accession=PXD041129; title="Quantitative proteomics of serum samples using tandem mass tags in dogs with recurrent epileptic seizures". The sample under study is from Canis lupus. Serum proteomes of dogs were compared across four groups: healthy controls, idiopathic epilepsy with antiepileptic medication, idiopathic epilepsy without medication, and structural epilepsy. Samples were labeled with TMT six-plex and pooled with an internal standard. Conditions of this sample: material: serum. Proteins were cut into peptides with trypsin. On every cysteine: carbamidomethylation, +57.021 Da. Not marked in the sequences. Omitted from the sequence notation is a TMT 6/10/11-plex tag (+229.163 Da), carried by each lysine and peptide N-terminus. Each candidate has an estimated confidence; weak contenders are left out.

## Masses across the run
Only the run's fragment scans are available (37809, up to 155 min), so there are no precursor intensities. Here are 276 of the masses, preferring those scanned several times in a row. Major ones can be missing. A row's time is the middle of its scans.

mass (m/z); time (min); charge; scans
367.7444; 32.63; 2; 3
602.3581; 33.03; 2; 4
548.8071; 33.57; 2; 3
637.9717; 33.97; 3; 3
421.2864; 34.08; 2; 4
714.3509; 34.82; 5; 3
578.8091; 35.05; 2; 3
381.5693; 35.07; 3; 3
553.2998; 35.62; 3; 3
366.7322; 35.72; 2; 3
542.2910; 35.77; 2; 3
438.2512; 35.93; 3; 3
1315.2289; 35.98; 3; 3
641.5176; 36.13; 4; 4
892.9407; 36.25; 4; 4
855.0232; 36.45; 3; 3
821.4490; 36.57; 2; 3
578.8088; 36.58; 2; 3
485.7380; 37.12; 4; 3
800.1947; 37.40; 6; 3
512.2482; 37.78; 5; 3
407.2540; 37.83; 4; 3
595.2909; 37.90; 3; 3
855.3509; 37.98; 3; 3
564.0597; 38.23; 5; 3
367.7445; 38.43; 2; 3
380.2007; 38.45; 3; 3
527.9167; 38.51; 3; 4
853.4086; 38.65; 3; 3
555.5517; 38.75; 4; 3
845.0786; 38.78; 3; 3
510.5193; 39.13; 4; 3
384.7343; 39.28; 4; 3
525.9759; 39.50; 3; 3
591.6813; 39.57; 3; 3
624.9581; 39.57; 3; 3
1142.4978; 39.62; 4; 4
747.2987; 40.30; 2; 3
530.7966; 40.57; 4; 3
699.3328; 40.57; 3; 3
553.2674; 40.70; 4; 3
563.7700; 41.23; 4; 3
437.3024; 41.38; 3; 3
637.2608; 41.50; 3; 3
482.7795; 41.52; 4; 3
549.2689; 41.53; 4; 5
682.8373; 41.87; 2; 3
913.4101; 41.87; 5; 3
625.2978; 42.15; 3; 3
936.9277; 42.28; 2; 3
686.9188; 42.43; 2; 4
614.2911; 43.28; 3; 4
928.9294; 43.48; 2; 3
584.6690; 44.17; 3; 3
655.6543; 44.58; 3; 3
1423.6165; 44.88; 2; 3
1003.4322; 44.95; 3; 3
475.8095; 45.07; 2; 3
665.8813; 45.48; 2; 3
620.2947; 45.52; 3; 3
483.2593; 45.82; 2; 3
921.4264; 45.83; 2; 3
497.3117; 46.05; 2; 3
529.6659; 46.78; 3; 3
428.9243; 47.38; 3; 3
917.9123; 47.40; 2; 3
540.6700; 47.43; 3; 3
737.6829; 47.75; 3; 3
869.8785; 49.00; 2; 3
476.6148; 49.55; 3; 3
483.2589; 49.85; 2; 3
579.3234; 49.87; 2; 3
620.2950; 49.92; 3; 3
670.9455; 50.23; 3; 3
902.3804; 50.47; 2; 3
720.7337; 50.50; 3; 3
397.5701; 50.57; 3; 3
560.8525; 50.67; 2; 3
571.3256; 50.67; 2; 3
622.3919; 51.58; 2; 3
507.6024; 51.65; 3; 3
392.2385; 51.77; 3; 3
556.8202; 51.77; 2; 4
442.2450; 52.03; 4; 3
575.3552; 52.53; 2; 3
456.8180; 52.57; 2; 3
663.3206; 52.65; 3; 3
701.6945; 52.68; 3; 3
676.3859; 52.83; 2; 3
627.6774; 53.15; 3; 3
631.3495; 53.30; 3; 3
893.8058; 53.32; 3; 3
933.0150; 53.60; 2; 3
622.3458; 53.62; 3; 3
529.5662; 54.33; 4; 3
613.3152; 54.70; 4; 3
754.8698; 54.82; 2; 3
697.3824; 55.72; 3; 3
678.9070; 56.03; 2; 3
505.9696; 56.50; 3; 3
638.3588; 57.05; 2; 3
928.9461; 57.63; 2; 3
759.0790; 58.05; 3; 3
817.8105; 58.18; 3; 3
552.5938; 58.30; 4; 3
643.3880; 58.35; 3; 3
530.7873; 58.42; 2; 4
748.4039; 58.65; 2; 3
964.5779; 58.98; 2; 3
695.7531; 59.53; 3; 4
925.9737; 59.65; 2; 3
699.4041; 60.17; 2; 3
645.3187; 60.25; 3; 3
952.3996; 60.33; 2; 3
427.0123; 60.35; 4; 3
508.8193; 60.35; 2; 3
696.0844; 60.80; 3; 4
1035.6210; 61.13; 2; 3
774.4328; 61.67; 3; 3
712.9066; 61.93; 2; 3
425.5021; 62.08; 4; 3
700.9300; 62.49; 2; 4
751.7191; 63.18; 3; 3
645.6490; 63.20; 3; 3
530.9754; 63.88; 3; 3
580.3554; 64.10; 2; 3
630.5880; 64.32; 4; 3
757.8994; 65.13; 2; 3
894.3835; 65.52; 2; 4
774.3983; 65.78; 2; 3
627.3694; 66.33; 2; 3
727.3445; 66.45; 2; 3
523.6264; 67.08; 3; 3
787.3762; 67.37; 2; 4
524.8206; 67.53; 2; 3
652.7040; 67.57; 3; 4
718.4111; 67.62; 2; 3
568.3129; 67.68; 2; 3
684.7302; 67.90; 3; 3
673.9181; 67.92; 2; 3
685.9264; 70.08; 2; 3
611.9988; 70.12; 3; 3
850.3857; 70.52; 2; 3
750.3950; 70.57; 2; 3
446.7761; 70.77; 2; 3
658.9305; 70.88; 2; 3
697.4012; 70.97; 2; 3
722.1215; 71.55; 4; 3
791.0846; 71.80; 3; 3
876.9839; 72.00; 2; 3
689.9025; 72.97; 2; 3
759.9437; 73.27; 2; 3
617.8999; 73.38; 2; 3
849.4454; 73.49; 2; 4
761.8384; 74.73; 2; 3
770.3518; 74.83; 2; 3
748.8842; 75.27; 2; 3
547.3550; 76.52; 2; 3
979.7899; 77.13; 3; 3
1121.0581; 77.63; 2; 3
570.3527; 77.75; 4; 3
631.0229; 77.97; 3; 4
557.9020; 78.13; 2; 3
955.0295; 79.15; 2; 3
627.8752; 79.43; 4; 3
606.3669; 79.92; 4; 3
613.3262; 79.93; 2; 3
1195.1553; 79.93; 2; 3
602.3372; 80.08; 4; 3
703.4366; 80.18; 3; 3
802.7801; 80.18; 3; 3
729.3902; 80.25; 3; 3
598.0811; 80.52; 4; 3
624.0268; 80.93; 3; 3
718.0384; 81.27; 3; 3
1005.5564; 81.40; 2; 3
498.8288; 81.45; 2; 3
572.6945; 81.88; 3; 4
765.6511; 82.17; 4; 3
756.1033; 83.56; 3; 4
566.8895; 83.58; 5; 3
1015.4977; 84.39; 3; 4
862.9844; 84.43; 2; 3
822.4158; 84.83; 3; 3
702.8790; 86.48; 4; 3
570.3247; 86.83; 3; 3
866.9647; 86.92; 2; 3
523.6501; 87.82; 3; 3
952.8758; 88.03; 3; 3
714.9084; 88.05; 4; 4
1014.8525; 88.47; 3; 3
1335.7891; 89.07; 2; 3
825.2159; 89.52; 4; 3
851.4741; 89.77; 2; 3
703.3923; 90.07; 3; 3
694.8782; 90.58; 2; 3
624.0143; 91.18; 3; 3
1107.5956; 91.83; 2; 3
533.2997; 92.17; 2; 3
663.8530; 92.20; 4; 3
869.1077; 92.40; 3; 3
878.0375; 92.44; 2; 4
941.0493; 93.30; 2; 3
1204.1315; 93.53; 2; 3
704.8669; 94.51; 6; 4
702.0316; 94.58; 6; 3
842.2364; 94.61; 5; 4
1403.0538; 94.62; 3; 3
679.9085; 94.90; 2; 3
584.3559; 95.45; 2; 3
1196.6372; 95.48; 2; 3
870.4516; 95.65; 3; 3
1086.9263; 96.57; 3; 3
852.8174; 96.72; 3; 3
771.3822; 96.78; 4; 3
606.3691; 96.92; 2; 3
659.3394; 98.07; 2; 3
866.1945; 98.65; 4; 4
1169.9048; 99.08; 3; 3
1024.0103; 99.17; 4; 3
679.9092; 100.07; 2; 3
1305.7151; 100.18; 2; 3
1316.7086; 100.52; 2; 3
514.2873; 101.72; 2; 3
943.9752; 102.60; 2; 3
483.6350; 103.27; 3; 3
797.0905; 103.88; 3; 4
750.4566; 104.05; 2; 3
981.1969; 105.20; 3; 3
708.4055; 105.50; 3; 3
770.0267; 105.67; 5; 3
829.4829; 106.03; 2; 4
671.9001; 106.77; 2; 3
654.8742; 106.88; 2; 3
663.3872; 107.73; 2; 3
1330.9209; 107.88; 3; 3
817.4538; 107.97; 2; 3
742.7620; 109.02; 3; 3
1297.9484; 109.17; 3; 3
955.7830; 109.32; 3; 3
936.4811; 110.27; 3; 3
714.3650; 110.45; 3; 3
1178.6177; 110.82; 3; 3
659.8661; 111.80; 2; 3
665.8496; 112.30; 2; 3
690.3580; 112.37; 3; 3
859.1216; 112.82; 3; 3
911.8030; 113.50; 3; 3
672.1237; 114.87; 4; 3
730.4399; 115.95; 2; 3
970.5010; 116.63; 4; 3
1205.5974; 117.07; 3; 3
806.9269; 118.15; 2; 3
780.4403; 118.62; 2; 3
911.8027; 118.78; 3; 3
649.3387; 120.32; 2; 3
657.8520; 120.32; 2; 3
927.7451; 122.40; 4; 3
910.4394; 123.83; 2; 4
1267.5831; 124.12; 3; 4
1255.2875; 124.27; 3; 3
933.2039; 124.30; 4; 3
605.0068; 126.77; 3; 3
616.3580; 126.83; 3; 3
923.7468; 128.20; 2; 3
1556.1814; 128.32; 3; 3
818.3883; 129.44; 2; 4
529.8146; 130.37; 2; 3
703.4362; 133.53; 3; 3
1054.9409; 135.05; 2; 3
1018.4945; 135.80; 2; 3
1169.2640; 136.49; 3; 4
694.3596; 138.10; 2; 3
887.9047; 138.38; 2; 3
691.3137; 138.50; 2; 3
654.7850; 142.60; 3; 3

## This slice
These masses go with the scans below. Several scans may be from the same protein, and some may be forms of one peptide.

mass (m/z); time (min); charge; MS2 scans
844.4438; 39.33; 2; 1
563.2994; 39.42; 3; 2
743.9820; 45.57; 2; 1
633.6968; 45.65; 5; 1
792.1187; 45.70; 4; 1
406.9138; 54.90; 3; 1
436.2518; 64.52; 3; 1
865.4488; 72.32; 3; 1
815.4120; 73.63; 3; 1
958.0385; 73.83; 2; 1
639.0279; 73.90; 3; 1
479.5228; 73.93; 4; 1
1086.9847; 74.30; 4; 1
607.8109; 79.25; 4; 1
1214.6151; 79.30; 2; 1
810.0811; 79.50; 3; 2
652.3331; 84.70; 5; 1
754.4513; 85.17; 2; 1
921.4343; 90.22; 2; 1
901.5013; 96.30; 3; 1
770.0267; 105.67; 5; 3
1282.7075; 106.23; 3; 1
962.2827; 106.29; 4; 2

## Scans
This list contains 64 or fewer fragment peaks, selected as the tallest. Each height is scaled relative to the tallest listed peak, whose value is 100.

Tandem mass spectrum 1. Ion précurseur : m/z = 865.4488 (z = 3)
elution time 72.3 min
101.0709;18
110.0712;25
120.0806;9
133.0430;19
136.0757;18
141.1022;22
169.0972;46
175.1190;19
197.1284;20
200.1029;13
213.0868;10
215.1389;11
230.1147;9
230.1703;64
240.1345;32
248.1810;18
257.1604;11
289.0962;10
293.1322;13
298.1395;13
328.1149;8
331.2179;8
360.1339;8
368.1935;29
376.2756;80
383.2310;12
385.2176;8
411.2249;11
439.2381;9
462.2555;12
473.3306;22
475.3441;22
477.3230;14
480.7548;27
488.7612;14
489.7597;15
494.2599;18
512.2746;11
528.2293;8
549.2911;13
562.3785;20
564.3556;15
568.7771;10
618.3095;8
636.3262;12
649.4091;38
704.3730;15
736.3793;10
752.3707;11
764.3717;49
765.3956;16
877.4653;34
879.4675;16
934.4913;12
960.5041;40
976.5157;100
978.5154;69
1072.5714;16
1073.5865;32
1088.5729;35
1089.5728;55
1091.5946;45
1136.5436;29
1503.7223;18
Hits:
1) TMSSQLTLPAAQCPDDSSVK [confident, 99%]
Marked peaks: y1 376.2756, y2 475.3441, y3 562.3785, y4 649.4091, y6 879.4675, y7 976.5157, y7 2+ 488.7612, y8 1136.5436, y8 2+ 568.7771, y12 1503.7223, y12 2+ 752.3707, b1 331.2179, b2 462.2555, b3 549.2911, b4 636.3262, b6 877.4653, b7 978.5154, b8 1091.5946, b4-H2O 618.3095, b7-H2O 960.5041, b8-H2O 1073.5865, int(PA-CO) 141.1022, int(PA) 169.0972, int(LT-H2O) 197.1284, int(AQ) 200.1029, int(PD) 213.0868, int(LT) 215.1389, int(PAA) 240.1345, int(QC) 289.0962, int(PDD) 328.1149, int(AQC) 360.1339, int(PAAQ) 368.1935, int(TLPA) 383.2310, immonium Q 101.0709, immonium C(cam) 133.0430, tag ion 230.1703

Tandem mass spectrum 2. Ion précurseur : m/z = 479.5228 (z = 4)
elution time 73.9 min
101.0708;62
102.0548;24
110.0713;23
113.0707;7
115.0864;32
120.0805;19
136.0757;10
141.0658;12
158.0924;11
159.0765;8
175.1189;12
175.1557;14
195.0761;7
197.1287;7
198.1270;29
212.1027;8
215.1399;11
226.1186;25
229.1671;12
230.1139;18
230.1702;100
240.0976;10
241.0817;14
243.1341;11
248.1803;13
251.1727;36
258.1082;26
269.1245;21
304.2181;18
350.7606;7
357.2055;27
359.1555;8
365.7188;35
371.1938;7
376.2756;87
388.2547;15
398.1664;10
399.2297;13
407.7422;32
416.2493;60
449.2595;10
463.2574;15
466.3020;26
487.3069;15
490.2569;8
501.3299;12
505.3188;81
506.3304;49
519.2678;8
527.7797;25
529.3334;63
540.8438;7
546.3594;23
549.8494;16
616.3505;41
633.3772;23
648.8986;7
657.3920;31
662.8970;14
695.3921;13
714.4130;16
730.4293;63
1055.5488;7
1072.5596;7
Hits:
1) WLQGTQELPQEK [confident, 99%]
Marked peaks: y1 376.2756, y2 505.3188, y3 633.3772, y4 730.4293, y4 2+ 365.7188, b1 416.2493, b2 529.3334, b3 657.3920, b4 714.4130, b7 1072.5596, y2-H2O 487.3069, y3-NH3 616.3505, y4-NH3 2+ 357.2055, a1 388.2547, int(TQE) 359.1555, int(QEL) 371.1938, immonium Q 101.0708, immonium E 102.0548, tag ion 230.1702

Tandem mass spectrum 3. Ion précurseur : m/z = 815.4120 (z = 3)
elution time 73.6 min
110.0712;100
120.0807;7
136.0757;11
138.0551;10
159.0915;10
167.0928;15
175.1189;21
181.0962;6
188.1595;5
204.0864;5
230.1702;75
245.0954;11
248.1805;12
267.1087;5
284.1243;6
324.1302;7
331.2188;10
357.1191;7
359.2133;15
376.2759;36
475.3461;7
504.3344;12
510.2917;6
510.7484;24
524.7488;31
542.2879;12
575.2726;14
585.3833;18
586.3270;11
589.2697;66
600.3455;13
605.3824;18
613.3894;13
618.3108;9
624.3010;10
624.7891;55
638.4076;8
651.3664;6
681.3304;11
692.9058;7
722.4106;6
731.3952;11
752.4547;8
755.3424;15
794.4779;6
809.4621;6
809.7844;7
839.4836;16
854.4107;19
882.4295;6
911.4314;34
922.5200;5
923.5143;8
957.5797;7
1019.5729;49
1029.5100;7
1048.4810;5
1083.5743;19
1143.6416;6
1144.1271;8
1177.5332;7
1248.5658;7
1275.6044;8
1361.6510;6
Hits:
1) FSCMVGHEALPM[Oxidation]SFTQK [confident, 99%]
Marked peaks: y1 376.2759, y2 504.3344, y3 605.3824, y4 752.4547, y5 839.4836, y7 1083.5743, y7 2+ 542.2879, b3 624.3010, b4 755.3424, b5 854.4107, b6 911.4314, b7 1048.4810, b7 2+ 524.7488, b8 1177.5332, b8 2+ 589.2697, b9 1248.5658, b9 2+ 624.7891, b10 1361.6510, b10 2+ 681.3304, y6-CH4SO 922.5200, y7-CH4SO 1019.5729, y7-CH4SO 2+ 510.2917, int(PM[Oxidation]) 245.0954, int(HE) 267.1087, int(GHE) 324.1302, immonium H 110.0712, immonium F 120.0807, tag ion 230.1702

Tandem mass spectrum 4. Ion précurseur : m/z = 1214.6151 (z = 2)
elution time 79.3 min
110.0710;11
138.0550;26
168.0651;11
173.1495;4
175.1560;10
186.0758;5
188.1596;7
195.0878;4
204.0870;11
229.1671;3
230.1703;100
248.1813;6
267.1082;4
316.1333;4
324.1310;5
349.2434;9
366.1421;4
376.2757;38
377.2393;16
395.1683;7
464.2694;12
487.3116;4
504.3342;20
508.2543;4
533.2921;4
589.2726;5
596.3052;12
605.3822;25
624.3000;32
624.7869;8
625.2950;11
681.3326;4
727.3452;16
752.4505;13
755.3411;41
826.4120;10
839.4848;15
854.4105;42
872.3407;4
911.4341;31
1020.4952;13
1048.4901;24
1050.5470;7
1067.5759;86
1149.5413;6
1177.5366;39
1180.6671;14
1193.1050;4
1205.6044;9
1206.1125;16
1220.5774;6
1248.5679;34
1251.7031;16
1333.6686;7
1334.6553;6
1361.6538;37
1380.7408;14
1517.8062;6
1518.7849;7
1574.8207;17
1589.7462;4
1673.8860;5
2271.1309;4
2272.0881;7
Relative to scan 3, this peptide measures about 16.00 Da lighter. The peaks in common include that scan's b9 2+, b10, b10 2+, y1, y2, y3, y4 and y5. Moved by the same mass: scan 3's y7 to 1067.5759.
Hits:
1) FSCMVGHEALPMSFTQK [confident, 99%]
Marked peaks: y1 376.2757, y2 504.3342, y3 605.3822, y4 752.4505, y5 839.4848, y7 1067.5759, y8 1180.6671, y9 1251.7031, y10 1380.7408, y11 1517.8062, y12 1574.8207, y13 1673.8860, b1 377.2393, b2 464.2694, b3 624.3000, b4 755.3411, b5 854.4105, b6 911.4341, b7 1048.4901, b8 1177.5366, b8 2+ 589.2726, b9 1248.5679, b9 2+ 624.7869, b10 1361.6538, b10 2+ 681.3326, b12 1589.7462, y2-NH3 487.3116, y7-NH3 1050.5470, a1 349.2434, a3 596.3052, a4 727.3452, a5 826.4120, a7 1020.4952, a8 1149.5413, a9 1220.5774, a10 1333.6686, p-H2O 2+ 1205.6044, p-NH3 2+ 1206.1125, int(GH) 195.0878, int(HE) 267.1082, int(PMS) 316.1333, int(GHE) 324.1310, int(GHEA) 395.1683, immonium H 110.0710, tag ion 230.1703

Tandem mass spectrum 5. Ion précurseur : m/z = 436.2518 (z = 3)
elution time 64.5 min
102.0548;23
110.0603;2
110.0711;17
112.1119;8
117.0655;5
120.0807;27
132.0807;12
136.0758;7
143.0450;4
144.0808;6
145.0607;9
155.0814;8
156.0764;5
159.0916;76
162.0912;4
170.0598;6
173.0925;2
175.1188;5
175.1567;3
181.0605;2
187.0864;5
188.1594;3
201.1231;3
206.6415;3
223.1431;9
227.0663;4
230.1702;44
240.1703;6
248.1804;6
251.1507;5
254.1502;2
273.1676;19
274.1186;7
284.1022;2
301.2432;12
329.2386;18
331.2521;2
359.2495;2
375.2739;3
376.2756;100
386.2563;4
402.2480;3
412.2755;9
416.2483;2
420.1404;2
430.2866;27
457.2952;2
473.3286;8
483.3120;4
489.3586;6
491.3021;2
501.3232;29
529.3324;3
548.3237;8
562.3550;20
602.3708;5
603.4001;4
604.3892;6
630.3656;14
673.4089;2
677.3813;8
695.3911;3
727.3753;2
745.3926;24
Hits:
1) VTAEDWK [confident, 99%]
Marked peaks: y1 376.2756, y2 562.3550, y3 677.3813, b1 329.2386, b2 430.2866, b3 501.3232, b4 630.3656, b5 745.3926, y1-NH3 359.2495, y2-NH3 2+ 273.1676, b2-H2O 412.2755, b3-H2O 483.3120, b5-H2O 727.3753, a1 301.2432, a3 473.3286, a4 602.3708, int(TA-H2O) 155.0814, int(TA) 173.0925, immonium E 102.0548, immonium W 159.0916, tag ion 230.1702

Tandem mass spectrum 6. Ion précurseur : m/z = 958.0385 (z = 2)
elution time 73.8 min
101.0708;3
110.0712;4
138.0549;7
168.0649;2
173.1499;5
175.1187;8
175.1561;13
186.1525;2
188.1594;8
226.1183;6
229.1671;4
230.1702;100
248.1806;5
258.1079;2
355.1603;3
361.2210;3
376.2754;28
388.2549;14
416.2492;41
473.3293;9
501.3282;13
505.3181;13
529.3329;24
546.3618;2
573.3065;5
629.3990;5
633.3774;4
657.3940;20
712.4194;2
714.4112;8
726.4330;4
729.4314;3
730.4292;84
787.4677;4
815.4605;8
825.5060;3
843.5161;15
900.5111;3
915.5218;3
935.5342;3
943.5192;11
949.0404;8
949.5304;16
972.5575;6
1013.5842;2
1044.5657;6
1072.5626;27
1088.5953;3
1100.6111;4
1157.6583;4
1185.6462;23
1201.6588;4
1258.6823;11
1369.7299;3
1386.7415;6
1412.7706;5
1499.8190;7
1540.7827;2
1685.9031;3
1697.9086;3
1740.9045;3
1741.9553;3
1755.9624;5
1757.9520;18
The same neutral mass as scan 2, in a different charge state and at about the same time. Shared peaks include that scan's b2, b3, b4, b7, y1, y2, y3 and y4.
Hits:
1) WLQGTQELPQEK [confident, 99%]
Marked peaks: y1 376.2754, y2 505.3181, y3 633.3774, y4 730.4292, y5 843.5161, y6 972.5575, y7 1100.6111, y8 1201.6588, y9 1258.6823, y10 1386.7415, y11 1499.8190, b1 416.2492, b2 529.3329, b3 657.3940, b4 714.4112, b5 815.4605, b6 943.5192, b7 1072.5626, b8 1185.6462, y4-H2O 712.4194, y5-H2O 825.5060, a1 388.2549, a3 629.3990, a5 787.4677, a6 915.5218, a7 1044.5657, a8 1157.6583, p-H2O 2+ 949.0404, p-NH3 2+ 949.5304, int(PQ) 226.1183, int(QE) 258.1079, int(PQE) 355.1603, immonium Q 101.0708, tag ion 230.1702

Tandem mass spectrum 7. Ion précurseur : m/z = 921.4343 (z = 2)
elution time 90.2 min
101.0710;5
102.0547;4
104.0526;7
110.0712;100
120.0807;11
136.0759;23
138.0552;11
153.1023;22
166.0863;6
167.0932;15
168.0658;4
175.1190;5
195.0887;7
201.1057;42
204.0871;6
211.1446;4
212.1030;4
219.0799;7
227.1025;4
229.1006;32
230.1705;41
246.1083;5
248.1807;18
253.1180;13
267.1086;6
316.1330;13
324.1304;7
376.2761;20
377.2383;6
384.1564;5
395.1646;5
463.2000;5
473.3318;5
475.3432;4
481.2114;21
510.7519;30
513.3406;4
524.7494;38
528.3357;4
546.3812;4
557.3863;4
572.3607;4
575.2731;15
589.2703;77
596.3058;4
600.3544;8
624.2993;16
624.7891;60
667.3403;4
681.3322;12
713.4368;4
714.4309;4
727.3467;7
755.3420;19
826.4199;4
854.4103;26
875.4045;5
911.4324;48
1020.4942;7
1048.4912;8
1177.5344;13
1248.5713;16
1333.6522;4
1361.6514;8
Relative to scan 4, the neutral mass is about 586.36 Da lighter. Recurring here: that scan's b6, b7, b8, b8 2+, b9, b9 2+, b10 and b10 2+. Moved by the same mass: that scan's y4 to 166.0863 (y1 here), y5 to 253.1180 (y2 here), y7 to 481.2114 (y4 here).
Hits:
1) FSCMVGHEALPMSF [confident, 99%]
Marked peaks: y1 166.0863, y2 253.1180, y3 384.1564, y4 481.2114, b1 377.2383, b3 624.2993, b4 755.3420, b5 854.4103, b6 911.4324, b7 1048.4912, b7 2+ 524.7494, b8 1177.5344, b8 2+ 589.2703, b9 1248.5713, b9 2+ 624.7891, b10 1361.6514, b10 2+ 681.3322, y4-H2O 463.2000, a3 596.3058, a4 727.3467, a5 826.4199, a7 1020.4942, a10 1333.6522, int(GH-CO) 167.0932, int(GH) 195.0887, int(PM-CO) 201.1057, int(LP) 211.1446, int(MS) 219.0799, int(PM) 229.1006, int(HE) 267.1086, int(PMS) 316.1330, int(GHE) 324.1304, int(GHEA) 395.1646, immonium E 102.0547, immonium M 104.0526, immonium H 110.0712, immonium F 120.0807, tag ion 230.1705

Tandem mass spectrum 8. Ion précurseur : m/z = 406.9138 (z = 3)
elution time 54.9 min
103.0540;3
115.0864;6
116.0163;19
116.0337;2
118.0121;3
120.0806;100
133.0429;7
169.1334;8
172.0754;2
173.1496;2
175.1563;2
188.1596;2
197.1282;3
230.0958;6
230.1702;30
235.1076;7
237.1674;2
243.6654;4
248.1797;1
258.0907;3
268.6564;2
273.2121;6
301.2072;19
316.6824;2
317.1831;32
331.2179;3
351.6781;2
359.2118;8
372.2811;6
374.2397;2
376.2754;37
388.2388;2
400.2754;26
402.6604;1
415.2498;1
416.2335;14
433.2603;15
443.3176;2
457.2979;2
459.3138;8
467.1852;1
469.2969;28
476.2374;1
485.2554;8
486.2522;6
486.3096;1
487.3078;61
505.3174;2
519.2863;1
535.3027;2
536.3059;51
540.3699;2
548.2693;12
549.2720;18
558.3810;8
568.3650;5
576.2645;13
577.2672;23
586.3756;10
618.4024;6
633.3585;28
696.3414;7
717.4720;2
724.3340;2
Hits:
1) AVSVPCK [confident, 99%]
Marked peaks: y1 376.2754, y2 536.3059, y2 2+ 268.6564, y3 633.3585, y3 2+ 317.1831, b1 301.2072, b2 400.2754, b3 487.3078, b4 586.3756, b3-H2O 469.2969, b4-H2O 568.3650, a1 273.2121, a2 372.2811, a3 459.3138, a4 558.3810, int(VP-CO) 169.1334, int(VP) 197.1282, int(PC-CO) 230.0958, int(PC) 258.0907, immonium C(cam) 133.0429, tag ion 230.1702

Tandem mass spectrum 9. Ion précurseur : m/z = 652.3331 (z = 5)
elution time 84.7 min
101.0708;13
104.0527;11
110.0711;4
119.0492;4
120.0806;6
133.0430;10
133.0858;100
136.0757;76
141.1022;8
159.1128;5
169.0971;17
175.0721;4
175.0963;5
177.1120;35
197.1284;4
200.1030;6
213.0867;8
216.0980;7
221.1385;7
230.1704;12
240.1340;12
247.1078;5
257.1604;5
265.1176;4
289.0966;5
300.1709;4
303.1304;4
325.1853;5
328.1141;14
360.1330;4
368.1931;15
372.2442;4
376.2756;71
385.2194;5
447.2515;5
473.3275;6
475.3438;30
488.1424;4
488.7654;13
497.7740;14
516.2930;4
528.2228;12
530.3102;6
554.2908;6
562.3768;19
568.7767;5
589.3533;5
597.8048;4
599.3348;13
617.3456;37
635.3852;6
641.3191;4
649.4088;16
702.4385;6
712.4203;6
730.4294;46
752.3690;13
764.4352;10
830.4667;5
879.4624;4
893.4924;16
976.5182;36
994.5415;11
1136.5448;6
Compared with scan 1, the neutral mass is about 663.30 Da heavier. Recurring here: scan 1's y3, y4, y6, y7, y7 2+, y8, y8 2+ and y12 2+. Shifted by that mass: scan 1's b1 to 994.5415 (b8 here).
Hits:
1) AATGSLYTMSSQLTLPAAQCPDDSSVK [confident, 99%]
Marked peaks: y1 376.2756, y2 475.3438, y3 562.3768, y4 649.4088, y5 764.4352, y6 879.4624, y7 976.5182, y7 2+ 488.7654, y8 1136.5448, y8 2+ 568.7767, y12 2+ 752.3690, b2 372.2442, b4 530.3102, b5 617.3456, b6 730.4294, b7 893.4924, b8 994.5415, b5-H2O 599.3348, b6-H2O 712.4203, a5 589.3533, a6 702.4385, int(PA-CO) 141.1022, int(PA) 169.0971, int(SS) 175.0721, int(AQ) 200.1030, int(PD) 213.0867, int(SQ) 216.0980, int(PAA) 240.1340, int(YT-H2O) 247.1078, int(YT) 265.1176, int(QC) 289.0966, int(SSQ) 303.1304, int(PDD) 328.1141, int(AQC) 360.1330, int(PAAQ) 368.1931, int(CPDD) 488.1424, int(PAAQC) 528.2228, immonium Q 101.0708, immonium M 104.0527, immonium C(cam) 133.0430, immonium Y 136.0757, tag ion 230.1704

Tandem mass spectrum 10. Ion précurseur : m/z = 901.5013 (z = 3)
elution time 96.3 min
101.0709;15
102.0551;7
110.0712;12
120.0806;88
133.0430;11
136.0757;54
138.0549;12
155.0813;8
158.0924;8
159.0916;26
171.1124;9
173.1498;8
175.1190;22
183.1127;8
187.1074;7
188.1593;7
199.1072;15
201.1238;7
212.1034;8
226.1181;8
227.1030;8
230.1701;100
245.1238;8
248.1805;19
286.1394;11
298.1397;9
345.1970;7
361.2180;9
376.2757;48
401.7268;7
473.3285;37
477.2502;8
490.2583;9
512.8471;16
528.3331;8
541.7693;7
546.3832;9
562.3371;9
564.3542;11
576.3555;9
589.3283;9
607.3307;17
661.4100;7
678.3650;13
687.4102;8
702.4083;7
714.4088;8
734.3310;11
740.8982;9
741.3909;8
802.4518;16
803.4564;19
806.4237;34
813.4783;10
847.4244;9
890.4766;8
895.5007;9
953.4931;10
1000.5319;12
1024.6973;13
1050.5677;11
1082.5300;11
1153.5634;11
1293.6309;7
Hits: unassigned

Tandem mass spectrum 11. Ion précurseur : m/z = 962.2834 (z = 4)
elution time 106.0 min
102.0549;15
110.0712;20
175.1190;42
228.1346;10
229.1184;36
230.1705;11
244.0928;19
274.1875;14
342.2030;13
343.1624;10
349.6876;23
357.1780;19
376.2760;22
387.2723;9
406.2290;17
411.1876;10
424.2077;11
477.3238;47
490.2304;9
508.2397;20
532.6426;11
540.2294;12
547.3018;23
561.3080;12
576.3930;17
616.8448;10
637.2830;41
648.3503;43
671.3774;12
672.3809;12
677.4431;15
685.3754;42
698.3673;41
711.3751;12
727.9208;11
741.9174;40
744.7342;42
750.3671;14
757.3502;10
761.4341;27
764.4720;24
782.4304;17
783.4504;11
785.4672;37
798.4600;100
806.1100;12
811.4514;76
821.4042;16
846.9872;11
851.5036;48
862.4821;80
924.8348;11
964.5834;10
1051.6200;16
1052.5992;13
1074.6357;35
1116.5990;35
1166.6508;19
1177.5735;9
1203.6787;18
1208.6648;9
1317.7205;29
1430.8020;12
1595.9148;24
Hits:
1) TTEHIPPQVHLLPPPSEELALNELVTLTCLVR [confident, 99%]
Marked peaks: y1 175.1190, y2 274.1875, y3 387.2723, y4 547.3018, y5 648.3503, y6 761.4341, y7 862.4821, y9 1074.6357, y10 1203.6787, y11 1317.7205, y12 1430.8020, b3 561.3080, b4 698.3673, b4 2+ 349.6876, b5 811.4514, b5 2+ 406.2290, b9 2+ 616.8448, b10 2+ 685.3754, b11 2+ 741.9174, b12 1595.9148, b12 2+ 798.4600, b12 3+ 532.6426, b13 2+ 846.9872, b18 2+ 1116.5990, b18 3+ 744.7342, b19 3+ 782.4304, b20 2+ 1208.6648, b20 3+ 806.1100, b23 3+ 924.8348, int(QV) 228.1346, int(NE) 244.0928, int(ELV) 342.2030, int(LNE) 357.1780, int(PPSE) 411.1876, int(PPPSE) 508.2397, int(PPSEE) 540.2294, int(PPPSEE) 637.2830, int(PPQVHL) 672.3809, immonium E 102.0549, immonium H 110.0712, tag ion 230.1705

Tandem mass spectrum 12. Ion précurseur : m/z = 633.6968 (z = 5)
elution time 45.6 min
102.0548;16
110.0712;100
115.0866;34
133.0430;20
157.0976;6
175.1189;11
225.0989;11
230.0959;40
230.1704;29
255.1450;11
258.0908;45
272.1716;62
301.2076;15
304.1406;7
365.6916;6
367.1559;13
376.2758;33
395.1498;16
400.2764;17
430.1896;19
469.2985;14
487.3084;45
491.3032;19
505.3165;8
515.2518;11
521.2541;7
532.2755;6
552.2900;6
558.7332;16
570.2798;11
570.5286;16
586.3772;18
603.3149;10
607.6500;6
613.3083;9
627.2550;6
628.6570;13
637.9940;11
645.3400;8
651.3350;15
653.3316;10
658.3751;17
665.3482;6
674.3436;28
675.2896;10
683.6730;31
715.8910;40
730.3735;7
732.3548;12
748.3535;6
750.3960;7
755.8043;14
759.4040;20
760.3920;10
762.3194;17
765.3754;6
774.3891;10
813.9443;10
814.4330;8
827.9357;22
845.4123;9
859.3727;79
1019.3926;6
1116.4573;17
Against scan 8, the neutral mass is about 1945.73 Da heavier. Recurring here: scan 8's b1, b2, b3 and b4.
Hits:
1) AVSVPCKDN[Deamidated]SHPCHPCPSCNEPR [confident, 98%]
Marked peaks: y1 175.1189, y2 272.1716, y4 515.2518, y5 675.2896, y6 762.3194, y7 859.3727, y7 2+ 430.1896, y8 1019.3926, y9 1116.4573, y9 2+ 558.7332, y10 2+ 627.2550, y12 2+ 755.8043, b1 301.2076, b2 400.2764, b3 487.3084, b4 586.3772, b8 2+ 658.3751, b9 2+ 715.8910, b10 2+ 759.4040, b11 2+ 827.9357, b11 3+ 552.2900, b13 3+ 637.9940, b14 3+ 683.6730, y2-NH3 255.1450, b3-H2O 469.2985, b10-H2O 2+ 750.3960, int(SH) 225.0989, int(PC-CO) 230.0959, int(PC) 258.0908, int(HPC) 395.1498, int(PCKD) 730.3735, int(CKDN[Deamidated]) 748.3535, immonium E 102.0548, immonium H 110.0712, immonium C(cam) 133.0430, tag ion 230.1704

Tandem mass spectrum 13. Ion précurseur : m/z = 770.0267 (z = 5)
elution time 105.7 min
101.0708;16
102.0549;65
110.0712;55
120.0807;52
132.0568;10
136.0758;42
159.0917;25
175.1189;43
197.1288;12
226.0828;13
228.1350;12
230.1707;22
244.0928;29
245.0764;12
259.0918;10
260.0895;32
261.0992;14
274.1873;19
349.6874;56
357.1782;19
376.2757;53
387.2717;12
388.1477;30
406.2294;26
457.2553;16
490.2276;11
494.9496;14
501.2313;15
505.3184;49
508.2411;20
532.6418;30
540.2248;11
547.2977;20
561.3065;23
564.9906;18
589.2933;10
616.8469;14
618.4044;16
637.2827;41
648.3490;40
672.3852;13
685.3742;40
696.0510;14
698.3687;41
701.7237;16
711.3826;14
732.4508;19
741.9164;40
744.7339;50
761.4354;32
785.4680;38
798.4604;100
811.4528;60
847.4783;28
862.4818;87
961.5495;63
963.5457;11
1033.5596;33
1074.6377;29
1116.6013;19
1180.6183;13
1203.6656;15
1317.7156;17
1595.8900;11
Same neutral mass as scan 11, in a different charge state and at about the same time. Recurring here: that scan's y3, y4, y5, y6, y7, y9, y10 and y11.
Hits:
1) TTEHIPPQVHLLPPPSEELALNELVTLTCLVR [confident, 99%]
Marked peaks: y1 175.1189, y2 274.1873, y3 387.2717, y4 547.2977, y5 648.3490, y6 761.4354, y7 862.4818, y8 961.5495, y9 1074.6377, y10 1203.6656, y11 1317.7156, b3 561.3065, b4 698.3687, b4 2+ 349.6874, b5 811.4528, b5 2+ 406.2294, b9 2+ 616.8469, b10 2+ 685.3742, b10 3+ 457.2553, b11 2+ 741.9164, b11 3+ 494.9496, b12 2+ 798.4604, b12 3+ 532.6418, b13 3+ 564.9906, b17 3+ 701.7237, b18 2+ 1116.6013, b18 3+ 744.7339, int(NE-H2O) 226.0828, int(QV) 228.1350, int(NE) 244.0928, int(EE) 259.0918, int(LNE) 357.1782, int(PPPSE) 508.2411, int(PPPSEE) 637.2827, int(PPQVHL) 672.3852, immonium Q 101.0708, immonium E 102.0549, immonium H 110.0712, tag ion 230.1707

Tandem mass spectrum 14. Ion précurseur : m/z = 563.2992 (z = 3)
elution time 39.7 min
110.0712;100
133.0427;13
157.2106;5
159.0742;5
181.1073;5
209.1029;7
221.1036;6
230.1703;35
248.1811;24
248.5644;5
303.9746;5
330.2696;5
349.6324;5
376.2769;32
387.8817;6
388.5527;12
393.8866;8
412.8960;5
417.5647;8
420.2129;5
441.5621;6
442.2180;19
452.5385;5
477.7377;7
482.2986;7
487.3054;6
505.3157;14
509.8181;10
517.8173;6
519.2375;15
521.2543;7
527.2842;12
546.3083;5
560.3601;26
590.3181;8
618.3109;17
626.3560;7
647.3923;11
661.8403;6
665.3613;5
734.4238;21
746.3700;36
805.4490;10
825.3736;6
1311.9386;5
Hits:
1) CQ[Deamidated]VQHASSPSK [confident, 99%]
Marked peaks: y1 376.2769, y3 560.3601, y4 647.3923, y5 734.4238, b2 519.2375, b3 618.3109, b4 746.3700, b5 2+ 442.2180, b6 2+ 477.7377, b7 2+ 521.2543, y8-NH3 2+ 527.2842, a3 590.3181, int(HA-CO) 181.1073, int(HA) 209.1029, immonium H 110.0712, immonium C(cam) 133.0427, tag ion 230.1703

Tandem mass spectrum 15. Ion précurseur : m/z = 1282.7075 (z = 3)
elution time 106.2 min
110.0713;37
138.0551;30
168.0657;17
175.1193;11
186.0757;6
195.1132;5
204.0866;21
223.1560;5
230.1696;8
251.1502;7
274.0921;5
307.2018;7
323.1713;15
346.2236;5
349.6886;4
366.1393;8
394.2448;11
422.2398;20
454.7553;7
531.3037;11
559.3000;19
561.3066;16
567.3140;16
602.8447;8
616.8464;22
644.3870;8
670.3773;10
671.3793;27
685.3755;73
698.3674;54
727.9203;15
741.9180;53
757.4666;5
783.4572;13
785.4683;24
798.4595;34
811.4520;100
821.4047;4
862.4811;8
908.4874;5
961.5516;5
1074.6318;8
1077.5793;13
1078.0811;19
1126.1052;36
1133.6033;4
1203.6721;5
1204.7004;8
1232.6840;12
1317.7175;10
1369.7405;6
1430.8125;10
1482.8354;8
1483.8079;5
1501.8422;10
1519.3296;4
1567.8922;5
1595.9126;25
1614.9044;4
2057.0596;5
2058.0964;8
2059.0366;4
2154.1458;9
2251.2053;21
The same neutral mass as scan 13, in a different charge state. Shared peaks include scan 13's b11 2+, b12 2+, y1, y7, y8, y9, y10 and y11.
Hits:
1) TTEHIPPQVHLLPPPSEELALNELVTLTCLVR [confident, 99%]
Marked peaks: y1 175.1193, y7 862.4811, y8 961.5516, y9 1074.6318, y10 1203.6721, y11 1317.7175, y12 1430.8125, y13 1501.8422, y19 2154.1458, y19 2+ 1077.5793, y20 2251.2053, y20 2+ 1126.1052, b3 561.3066, b4 698.3674, b4 2+ 349.6886, b5 811.4520, b6 2+ 454.7553, b8 2+ 567.3140, b9 1232.6840, b9 2+ 616.8464, b10 1369.7405, b10 2+ 685.3755, b11 1482.8354, b11 2+ 741.9180, b12 1595.9126, b12 2+ 798.4595, a4 670.3773, a5 783.4572, int(PP) 195.1132, int(HI-CO) 223.1560, int(HI) 251.1502, int(PPQ) 323.1713, int(PPQV) 422.2398, int(PPQVH) 559.3000, immonium H 110.0713, tag ion 230.1696, y19 2+ iso1 1078.0811

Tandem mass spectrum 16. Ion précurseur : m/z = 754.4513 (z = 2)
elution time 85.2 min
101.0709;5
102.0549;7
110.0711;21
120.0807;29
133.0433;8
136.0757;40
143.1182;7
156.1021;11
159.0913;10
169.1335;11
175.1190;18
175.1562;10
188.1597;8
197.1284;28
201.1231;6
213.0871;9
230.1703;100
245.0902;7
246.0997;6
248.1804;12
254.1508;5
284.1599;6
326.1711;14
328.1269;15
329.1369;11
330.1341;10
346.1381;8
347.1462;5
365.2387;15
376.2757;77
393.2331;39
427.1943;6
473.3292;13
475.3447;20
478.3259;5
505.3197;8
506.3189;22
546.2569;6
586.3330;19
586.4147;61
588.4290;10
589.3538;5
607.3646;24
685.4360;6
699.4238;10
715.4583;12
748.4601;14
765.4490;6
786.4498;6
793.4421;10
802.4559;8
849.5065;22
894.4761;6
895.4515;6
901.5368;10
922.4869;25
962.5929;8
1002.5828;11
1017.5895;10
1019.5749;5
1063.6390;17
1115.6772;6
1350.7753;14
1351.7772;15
Hits:
1) YLTWEPLK [confident, 99%]
Marked peaks: y1 376.2757, y3 586.4147, y4 715.4583, y5 901.5368, y6 1002.5828, y7 1115.6772, b1 393.2331, b2 506.3189, b3 607.3646, b4 793.4421, b5 922.4869, b3-H2O 589.3538, a1 365.2387, a2 478.3259, a4 765.4490, immonium E 102.0549, immonium Y 136.0757, immonium W 159.0913, tag ion 230.1703

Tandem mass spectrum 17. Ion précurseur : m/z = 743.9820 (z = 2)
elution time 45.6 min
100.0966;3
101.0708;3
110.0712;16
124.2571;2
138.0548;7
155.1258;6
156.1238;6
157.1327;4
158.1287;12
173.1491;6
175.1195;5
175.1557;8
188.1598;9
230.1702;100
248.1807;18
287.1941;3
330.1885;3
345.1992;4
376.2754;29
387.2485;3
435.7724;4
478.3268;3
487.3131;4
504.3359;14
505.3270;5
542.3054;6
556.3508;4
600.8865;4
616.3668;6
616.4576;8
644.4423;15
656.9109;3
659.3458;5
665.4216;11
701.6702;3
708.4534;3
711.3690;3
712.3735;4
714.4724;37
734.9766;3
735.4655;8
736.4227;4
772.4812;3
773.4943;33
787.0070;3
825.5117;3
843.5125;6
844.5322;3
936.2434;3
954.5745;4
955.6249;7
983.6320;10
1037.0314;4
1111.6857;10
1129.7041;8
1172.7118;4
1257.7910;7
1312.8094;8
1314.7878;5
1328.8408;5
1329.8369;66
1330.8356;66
Hits:
1) GKEPIQK [confident, 99%]
Marked peaks: y1 376.2754, y2 504.3359, y4 714.4724, y5 843.5125, y6 2+ 600.8865, b1 287.1941, b2 644.4423, b3 773.4943, b4 2+ 435.7724, b5 983.6320, b6 1111.6857, b6 2+ 556.3508, y2-NH3 487.3131, y5-H2O 825.5117, a2 616.4576, p-H2O 2+ 734.9766, p-NH3 2+ 735.4655, immonium Q 101.0708, tag ion 230.1702

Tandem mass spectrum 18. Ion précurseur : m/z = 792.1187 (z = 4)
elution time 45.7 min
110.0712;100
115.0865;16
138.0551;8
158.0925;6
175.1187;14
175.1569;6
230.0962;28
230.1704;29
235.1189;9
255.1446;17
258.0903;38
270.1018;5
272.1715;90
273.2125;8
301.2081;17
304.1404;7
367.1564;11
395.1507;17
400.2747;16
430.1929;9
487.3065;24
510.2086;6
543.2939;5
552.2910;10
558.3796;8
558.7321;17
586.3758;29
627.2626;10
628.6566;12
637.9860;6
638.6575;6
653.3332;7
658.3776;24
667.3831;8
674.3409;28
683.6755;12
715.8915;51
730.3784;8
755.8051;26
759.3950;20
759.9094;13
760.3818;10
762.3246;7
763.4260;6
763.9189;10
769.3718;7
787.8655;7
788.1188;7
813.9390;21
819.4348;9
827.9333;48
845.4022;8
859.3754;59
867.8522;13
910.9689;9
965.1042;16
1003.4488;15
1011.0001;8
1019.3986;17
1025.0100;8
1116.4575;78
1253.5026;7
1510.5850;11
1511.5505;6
Hits:
1) AVSVPCKDN[Deamidated]SHPCHPCPSCNEPR at M+1 [fairly confident, 90%]
Marked peaks: y1 175.1187, y2 272.1715, y6 762.3246, y7 859.3754, y7 2+ 430.1929, y8 1019.3986, y8 2+ 510.2086, y9 1116.4575, y9 2+ 558.7321, y10 1253.5026, y10 2+ 627.2626, y12 1510.5850, y12 2+ 755.8051, y14 2+ 867.8522, b1 301.2081, b2 400.2747, b3 487.3065, b4 586.3758, b8 2+ 658.3776, b9 2+ 715.8915, b10 2+ 759.3950, b11 2+ 827.9333, b11 3+ 552.2910, b13 3+ 637.9860, b14 2+ 1025.0100, b14 3+ 683.6755, b16 3+ 769.3718, b21 3+ 965.1042, y1-NH3 158.0925, y2-NH3 255.1446, b11-NH3 2+ 819.4348, a1 273.2125, a4 558.3796, int(PC-CO) 230.0962, int(HP) 235.1189, int(PC) 258.0903, int(HPC) 395.1507, int(PCKD) 730.3784, int(PCKDN[Deamidated]) 845.4022, immonium H 110.0712, tag ion 230.1704

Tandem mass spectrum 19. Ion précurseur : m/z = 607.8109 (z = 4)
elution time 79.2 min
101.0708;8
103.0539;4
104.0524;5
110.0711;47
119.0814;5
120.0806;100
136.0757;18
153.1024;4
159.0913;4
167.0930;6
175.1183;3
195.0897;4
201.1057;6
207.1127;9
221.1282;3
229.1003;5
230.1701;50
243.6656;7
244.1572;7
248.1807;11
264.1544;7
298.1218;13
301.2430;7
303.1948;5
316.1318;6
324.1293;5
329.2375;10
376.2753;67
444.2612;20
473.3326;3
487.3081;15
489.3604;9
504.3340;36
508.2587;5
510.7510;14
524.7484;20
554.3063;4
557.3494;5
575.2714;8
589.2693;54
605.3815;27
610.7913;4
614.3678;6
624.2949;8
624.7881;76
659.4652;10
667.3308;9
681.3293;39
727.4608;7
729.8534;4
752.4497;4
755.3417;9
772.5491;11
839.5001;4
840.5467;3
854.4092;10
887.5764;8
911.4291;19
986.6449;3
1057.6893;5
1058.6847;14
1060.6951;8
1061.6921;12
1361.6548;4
The same neutral mass as scan 4, in a different charge state and at about the same time. Shared peaks include that scan's b8 2+, b9 2+, b10, b10 2+, y1, y2, y3 and y4.
Hits:
1) FSCMVGHEALPMSFTQK [confident, 99%]
Marked peaks: y1 376.2753, y2 504.3340, y3 605.3815, y3 2+ 303.1948, y4 752.4497, b3 624.2949, b4 755.3417, b5 854.4092, b6 911.4291, b7 2+ 524.7484, b8 2+ 589.2693, b9 2+ 624.7881, b10 1361.6548, b10 2+ 681.3293, b11 2+ 729.8534, y2-NH3 487.3081, y2-NH3 2+ 244.1572, int(PM-CO) 201.1057, int(PM) 229.1003, int(PMS-H2O) 298.1218, int(PMS) 316.1318, int(GHE) 324.1293, immonium Q 101.0708, immonium M 104.0524, immonium H 110.0711, immonium F 120.0806, tag ion 230.1701
Probable second peptide in the scan: VDIGLIK, 2+, precursor 608.41. Ions: y2 489.3604, b3 557.3494, b4 614.3678, y4 659.4652, y5 772.5491, y6 887.5764

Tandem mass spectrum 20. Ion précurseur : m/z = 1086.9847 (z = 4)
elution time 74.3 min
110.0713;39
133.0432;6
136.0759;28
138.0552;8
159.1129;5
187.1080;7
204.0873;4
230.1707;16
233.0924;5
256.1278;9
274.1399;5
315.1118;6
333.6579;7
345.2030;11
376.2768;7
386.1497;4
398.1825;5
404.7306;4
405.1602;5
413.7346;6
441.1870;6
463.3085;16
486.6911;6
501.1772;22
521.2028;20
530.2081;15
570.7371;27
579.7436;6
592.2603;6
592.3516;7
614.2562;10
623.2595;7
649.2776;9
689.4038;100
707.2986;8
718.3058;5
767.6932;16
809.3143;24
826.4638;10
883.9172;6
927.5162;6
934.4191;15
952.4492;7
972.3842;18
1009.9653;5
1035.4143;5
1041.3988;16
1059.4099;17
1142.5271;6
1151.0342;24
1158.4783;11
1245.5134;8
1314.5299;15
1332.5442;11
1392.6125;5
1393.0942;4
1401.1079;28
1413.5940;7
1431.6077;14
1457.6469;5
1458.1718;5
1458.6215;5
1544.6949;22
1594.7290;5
Hits:
1) DSCGCYSVSSVLPGCADPWNHGDTFSCTATHPESK [confident, 99%]
Marked peaks: y1 376.2768, y2 463.3085, y3 592.3516, y4 689.4038, y5 826.4638, y5 2+ 413.7346, y6 927.5162, y14 2+ 883.9172, y15 2+ 952.4492, y18 2+ 1151.0342, y18 3+ 767.6932, y23 2+ 1401.1079, y23 3+ 934.4191, y24 2+ 1457.6469, b3 592.2603, b4 649.2776, b5 809.3143, b6 972.3842, b7 1059.4099, b8 1158.4783, b9 1245.5134, b10 1332.5442, b11 1431.6077, b12 1544.6949, y5-H2O 2+ 404.7306, y18-NH3 2+ 1142.5271, y23-NH3 2+ 1392.6125, b7-H2O 1041.3988, b10-H2O 1314.5299, b11-H2O 1413.5940, int(SV-CO) 159.1129, int(SV) 187.1080, int(SVS-H2O) 256.1278, int(SVS) 274.1399, int(PGC) 315.1118, int(PGCA) 386.1497, int(PWN) 398.1825, int(PGCAD) 501.1772, immonium H 110.0713, immonium C(cam) 133.0432, immonium Y 136.0759, tag ion 230.1707

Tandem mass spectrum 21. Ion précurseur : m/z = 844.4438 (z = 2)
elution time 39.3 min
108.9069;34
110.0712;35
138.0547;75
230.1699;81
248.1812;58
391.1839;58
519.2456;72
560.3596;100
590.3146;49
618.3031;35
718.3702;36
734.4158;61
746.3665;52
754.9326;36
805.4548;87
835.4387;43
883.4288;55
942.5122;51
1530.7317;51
Same neutral mass as scan 14, at another charge and at about the same time. Shared peaks include scan 14's b2, b3, b4, y3 and y5.
Hits:
1) CQ[Deamidated]VQHASSPSK [confident, 99%]
Marked peaks: y3 560.3596, y5 734.4158, y6 805.4548, y7 942.5122, b2 519.2456, b3 618.3031, b4 746.3665, b5 883.4288, a3 590.3146, a4 718.3702, p-H2O 2+ 835.4387, immonium H 110.0712, tag ion 230.1699

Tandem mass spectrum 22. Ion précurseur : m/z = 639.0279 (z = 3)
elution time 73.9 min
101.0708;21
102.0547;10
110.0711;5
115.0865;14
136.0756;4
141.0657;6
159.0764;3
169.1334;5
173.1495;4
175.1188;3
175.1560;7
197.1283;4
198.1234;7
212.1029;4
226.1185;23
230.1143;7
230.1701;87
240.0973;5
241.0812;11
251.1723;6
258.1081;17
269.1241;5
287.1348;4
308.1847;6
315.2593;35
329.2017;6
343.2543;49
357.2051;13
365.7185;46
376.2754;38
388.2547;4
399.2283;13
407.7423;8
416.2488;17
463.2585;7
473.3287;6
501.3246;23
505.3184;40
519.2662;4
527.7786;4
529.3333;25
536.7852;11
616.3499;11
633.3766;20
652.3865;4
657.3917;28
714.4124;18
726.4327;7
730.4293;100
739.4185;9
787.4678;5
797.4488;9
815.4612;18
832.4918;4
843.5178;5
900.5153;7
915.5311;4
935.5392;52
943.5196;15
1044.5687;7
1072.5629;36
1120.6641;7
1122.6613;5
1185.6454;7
The same neutral mass as scan 2, at another charge and at about the same time. Shared peaks include scan 2's b3, b4, b7, y1, y2, y3, y4 and y4 2+.
Hits:
1) WLQGTQELPQEK [confident, 99%]
Marked peaks: y1 376.2754, y2 505.3184, y3 633.3766, y4 730.4293, y4 2+ 365.7185, y5 843.5178, b1 416.2488, b2 529.3333, b3 657.3917, b4 714.4124, b5 815.4612, b6 943.5196, b7 1072.5629, b8 1185.6454, y3-NH3 616.3499, y3-H2O 2+ 308.1847, y4-NH3 2+ 357.2051, b5-H2O 797.4488, a1 388.2547, a5 787.4678, a7 1044.5687, int(GT-H2O) 141.0657, int(GT) 159.0764, int(PQ-CO) 198.1234, int(TQ-H2O) 212.1029, int(PQ) 226.1185, int(TQ) 230.1143, int(QE-H2O) 240.0973, int(QE) 258.1081, int(QGT-H2O) 269.1241, int(QGT) 287.1348, immonium Q 101.0708, immonium E 102.0547, tag ion 230.1701

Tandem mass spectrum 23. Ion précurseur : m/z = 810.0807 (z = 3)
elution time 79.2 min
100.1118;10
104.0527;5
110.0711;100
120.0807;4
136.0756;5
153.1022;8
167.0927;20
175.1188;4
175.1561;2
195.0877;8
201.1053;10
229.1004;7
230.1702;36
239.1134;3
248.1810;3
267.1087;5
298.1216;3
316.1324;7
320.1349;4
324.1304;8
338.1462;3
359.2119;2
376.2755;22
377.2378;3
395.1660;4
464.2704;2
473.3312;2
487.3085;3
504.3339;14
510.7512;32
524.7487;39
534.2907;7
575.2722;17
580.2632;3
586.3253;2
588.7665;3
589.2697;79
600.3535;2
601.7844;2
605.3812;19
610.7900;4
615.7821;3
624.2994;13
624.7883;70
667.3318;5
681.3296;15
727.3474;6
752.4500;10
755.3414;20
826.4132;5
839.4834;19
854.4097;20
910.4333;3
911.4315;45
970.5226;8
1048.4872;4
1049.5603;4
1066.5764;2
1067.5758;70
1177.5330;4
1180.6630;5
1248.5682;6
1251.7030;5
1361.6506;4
The same neutral mass as scan 4, at another charge and at about the same time. Recurring here: that scan's y1, y2, y3, y4, y5, y7, y8 and y9.
Hits:
1) FSCMVGHEALPMSFTQK [confident, 99%]
Marked peaks: y1 376.2755, y2 504.3339, y3 605.3812, y4 752.4500, y5 839.4834, y6 970.5226, y7 1067.5758, y7 2+ 534.2907, y8 1180.6630, y9 1251.7030, b1 377.2378, b2 464.2704, b3 624.2994, b4 755.3414, b5 854.4097, b6 911.4315, b7 1048.4872, b7 2+ 524.7487, b8 1177.5330, b8 2+ 589.2697, b9 1248.5682, b9 2+ 624.7883, b10 1361.6506, b10 2+ 681.3296, y2-NH3 487.3085, y7-H2O 1049.5603, b8-H2O 2+ 580.2632, b9-H2O 2+ 615.7821, a4 727.3474, a5 826.4132, int(GH-CO) 167.0927, int(GH) 195.0877, int(PM-CO) 201.1053, int(PM) 229.1004, int(HE-CO) 239.1134, int(HE) 267.1087, int(PMS-H2O) 298.1216, int(PMS) 316.1324, int(HEA-H2O) 320.1349, int(GHE) 324.1304, int(HEA) 338.1462, int(GHEA) 395.1660, immonium M 104.0527, immonium H 110.0711, immonium F 120.0807, tag ion 230.1702

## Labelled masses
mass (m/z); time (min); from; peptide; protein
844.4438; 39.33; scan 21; CQ[Deamidated]VQHASSPSK; Ig-like domain-containing protein (A0A8C0Q611)
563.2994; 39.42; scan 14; CQ[Deamidated]VQHASSPSK; Ig-like domain-containing protein (A0A8C0Q611)
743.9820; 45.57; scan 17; GKEPIQK; Ig-like domain-containing protein (A0A8C0Q611)
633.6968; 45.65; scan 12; AVSVPCKDN[Deamidated]SHPCHPCPSCNEPR; Ig-like domain-containing protein (A0A8C0Q611)
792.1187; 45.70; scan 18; AVSVPCKDN[Deamidated]SHPCHPCPSCNEPR at M+1; Ig-like domain-containing protein (A0A8C0Q611)
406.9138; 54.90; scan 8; AVSVPCK; Ig-like domain-containing protein (A0A8C0Q611)
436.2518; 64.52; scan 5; VTAEDWK; Ig-like domain-containing protein (A0A8C0Q611)
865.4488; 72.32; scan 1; TMSSQLTLPAAQCPDDSSVK; Ig-like domain-containing protein (A0A8C0Q611)
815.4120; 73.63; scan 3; FSCMVGHEALPM[Oxidation]SFTQK; Ig-like domain-containing protein (A0A8C0Q611)
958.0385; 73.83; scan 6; WLQGTQELPQEK; Ig-like domain-containing protein (A0A8C0Q611)
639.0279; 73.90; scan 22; WLQGTQELPQEK; Ig-like domain-containing protein (A0A8C0Q611)
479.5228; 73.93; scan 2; WLQGTQELPQEK; Ig-like domain-containing protein (A0A8C0Q611)
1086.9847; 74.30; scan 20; DSCGCYSVSSVLPGCADPWNHGDTFSCTATHPESK; Ig-like domain-containing protein (A0A8C0Q611)
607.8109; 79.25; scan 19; FSCMVGHEALPMSFTQK; Ig-like domain-containing protein (A0A8C0Q611)
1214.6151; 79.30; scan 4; FSCMVGHEALPMSFTQK; Ig-like domain-containing protein (A0A8C0Q611)
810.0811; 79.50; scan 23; FSCMVGHEALPMSFTQK; Ig-like domain-containing protein (A0A8C0Q611)
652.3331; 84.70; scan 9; AATGSLYTMSSQLTLPAAQCPDDSSVK; Ig-like domain-containing protein (A0A8C0Q611)
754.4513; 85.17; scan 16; YLTWEPLK; Ig-like domain-containing protein (A0A8C0Q611)
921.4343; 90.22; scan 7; FSCMVGHEALPMSF; Ig-like domain-containing protein (A0A8C0Q611)
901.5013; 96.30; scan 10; not assigned; -
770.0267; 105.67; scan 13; TTEHIPPQVHLLPPPSEELALNELVTLTCLVR; Ig-like domain-containing protein (A0A8C0Q611)
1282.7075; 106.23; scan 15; TTEHIPPQVHLLPPPSEELALNELVTLTCLVR; Ig-like domain-containing protein (A0A8C0Q611)
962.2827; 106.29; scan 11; TTEHIPPQVHLLPPPSEELALNELVTLTCLVR; Ig-like domain-containing protein (A0A8C0Q611)

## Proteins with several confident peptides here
- Scans 1, 2, 3, 4, 5, 6, 7, 8, 9, 11, 12, 13, 14, 15, 16, 17, 18, 19, 20, 21, 22 and 23: 13 peptides of Ig-like domain-containing protein (A0A8C0Q611). These scans cover residues 166-226, 267-273, 278-312, 322-353, 364-383, 399-405 and 410-426 of its 452 residues.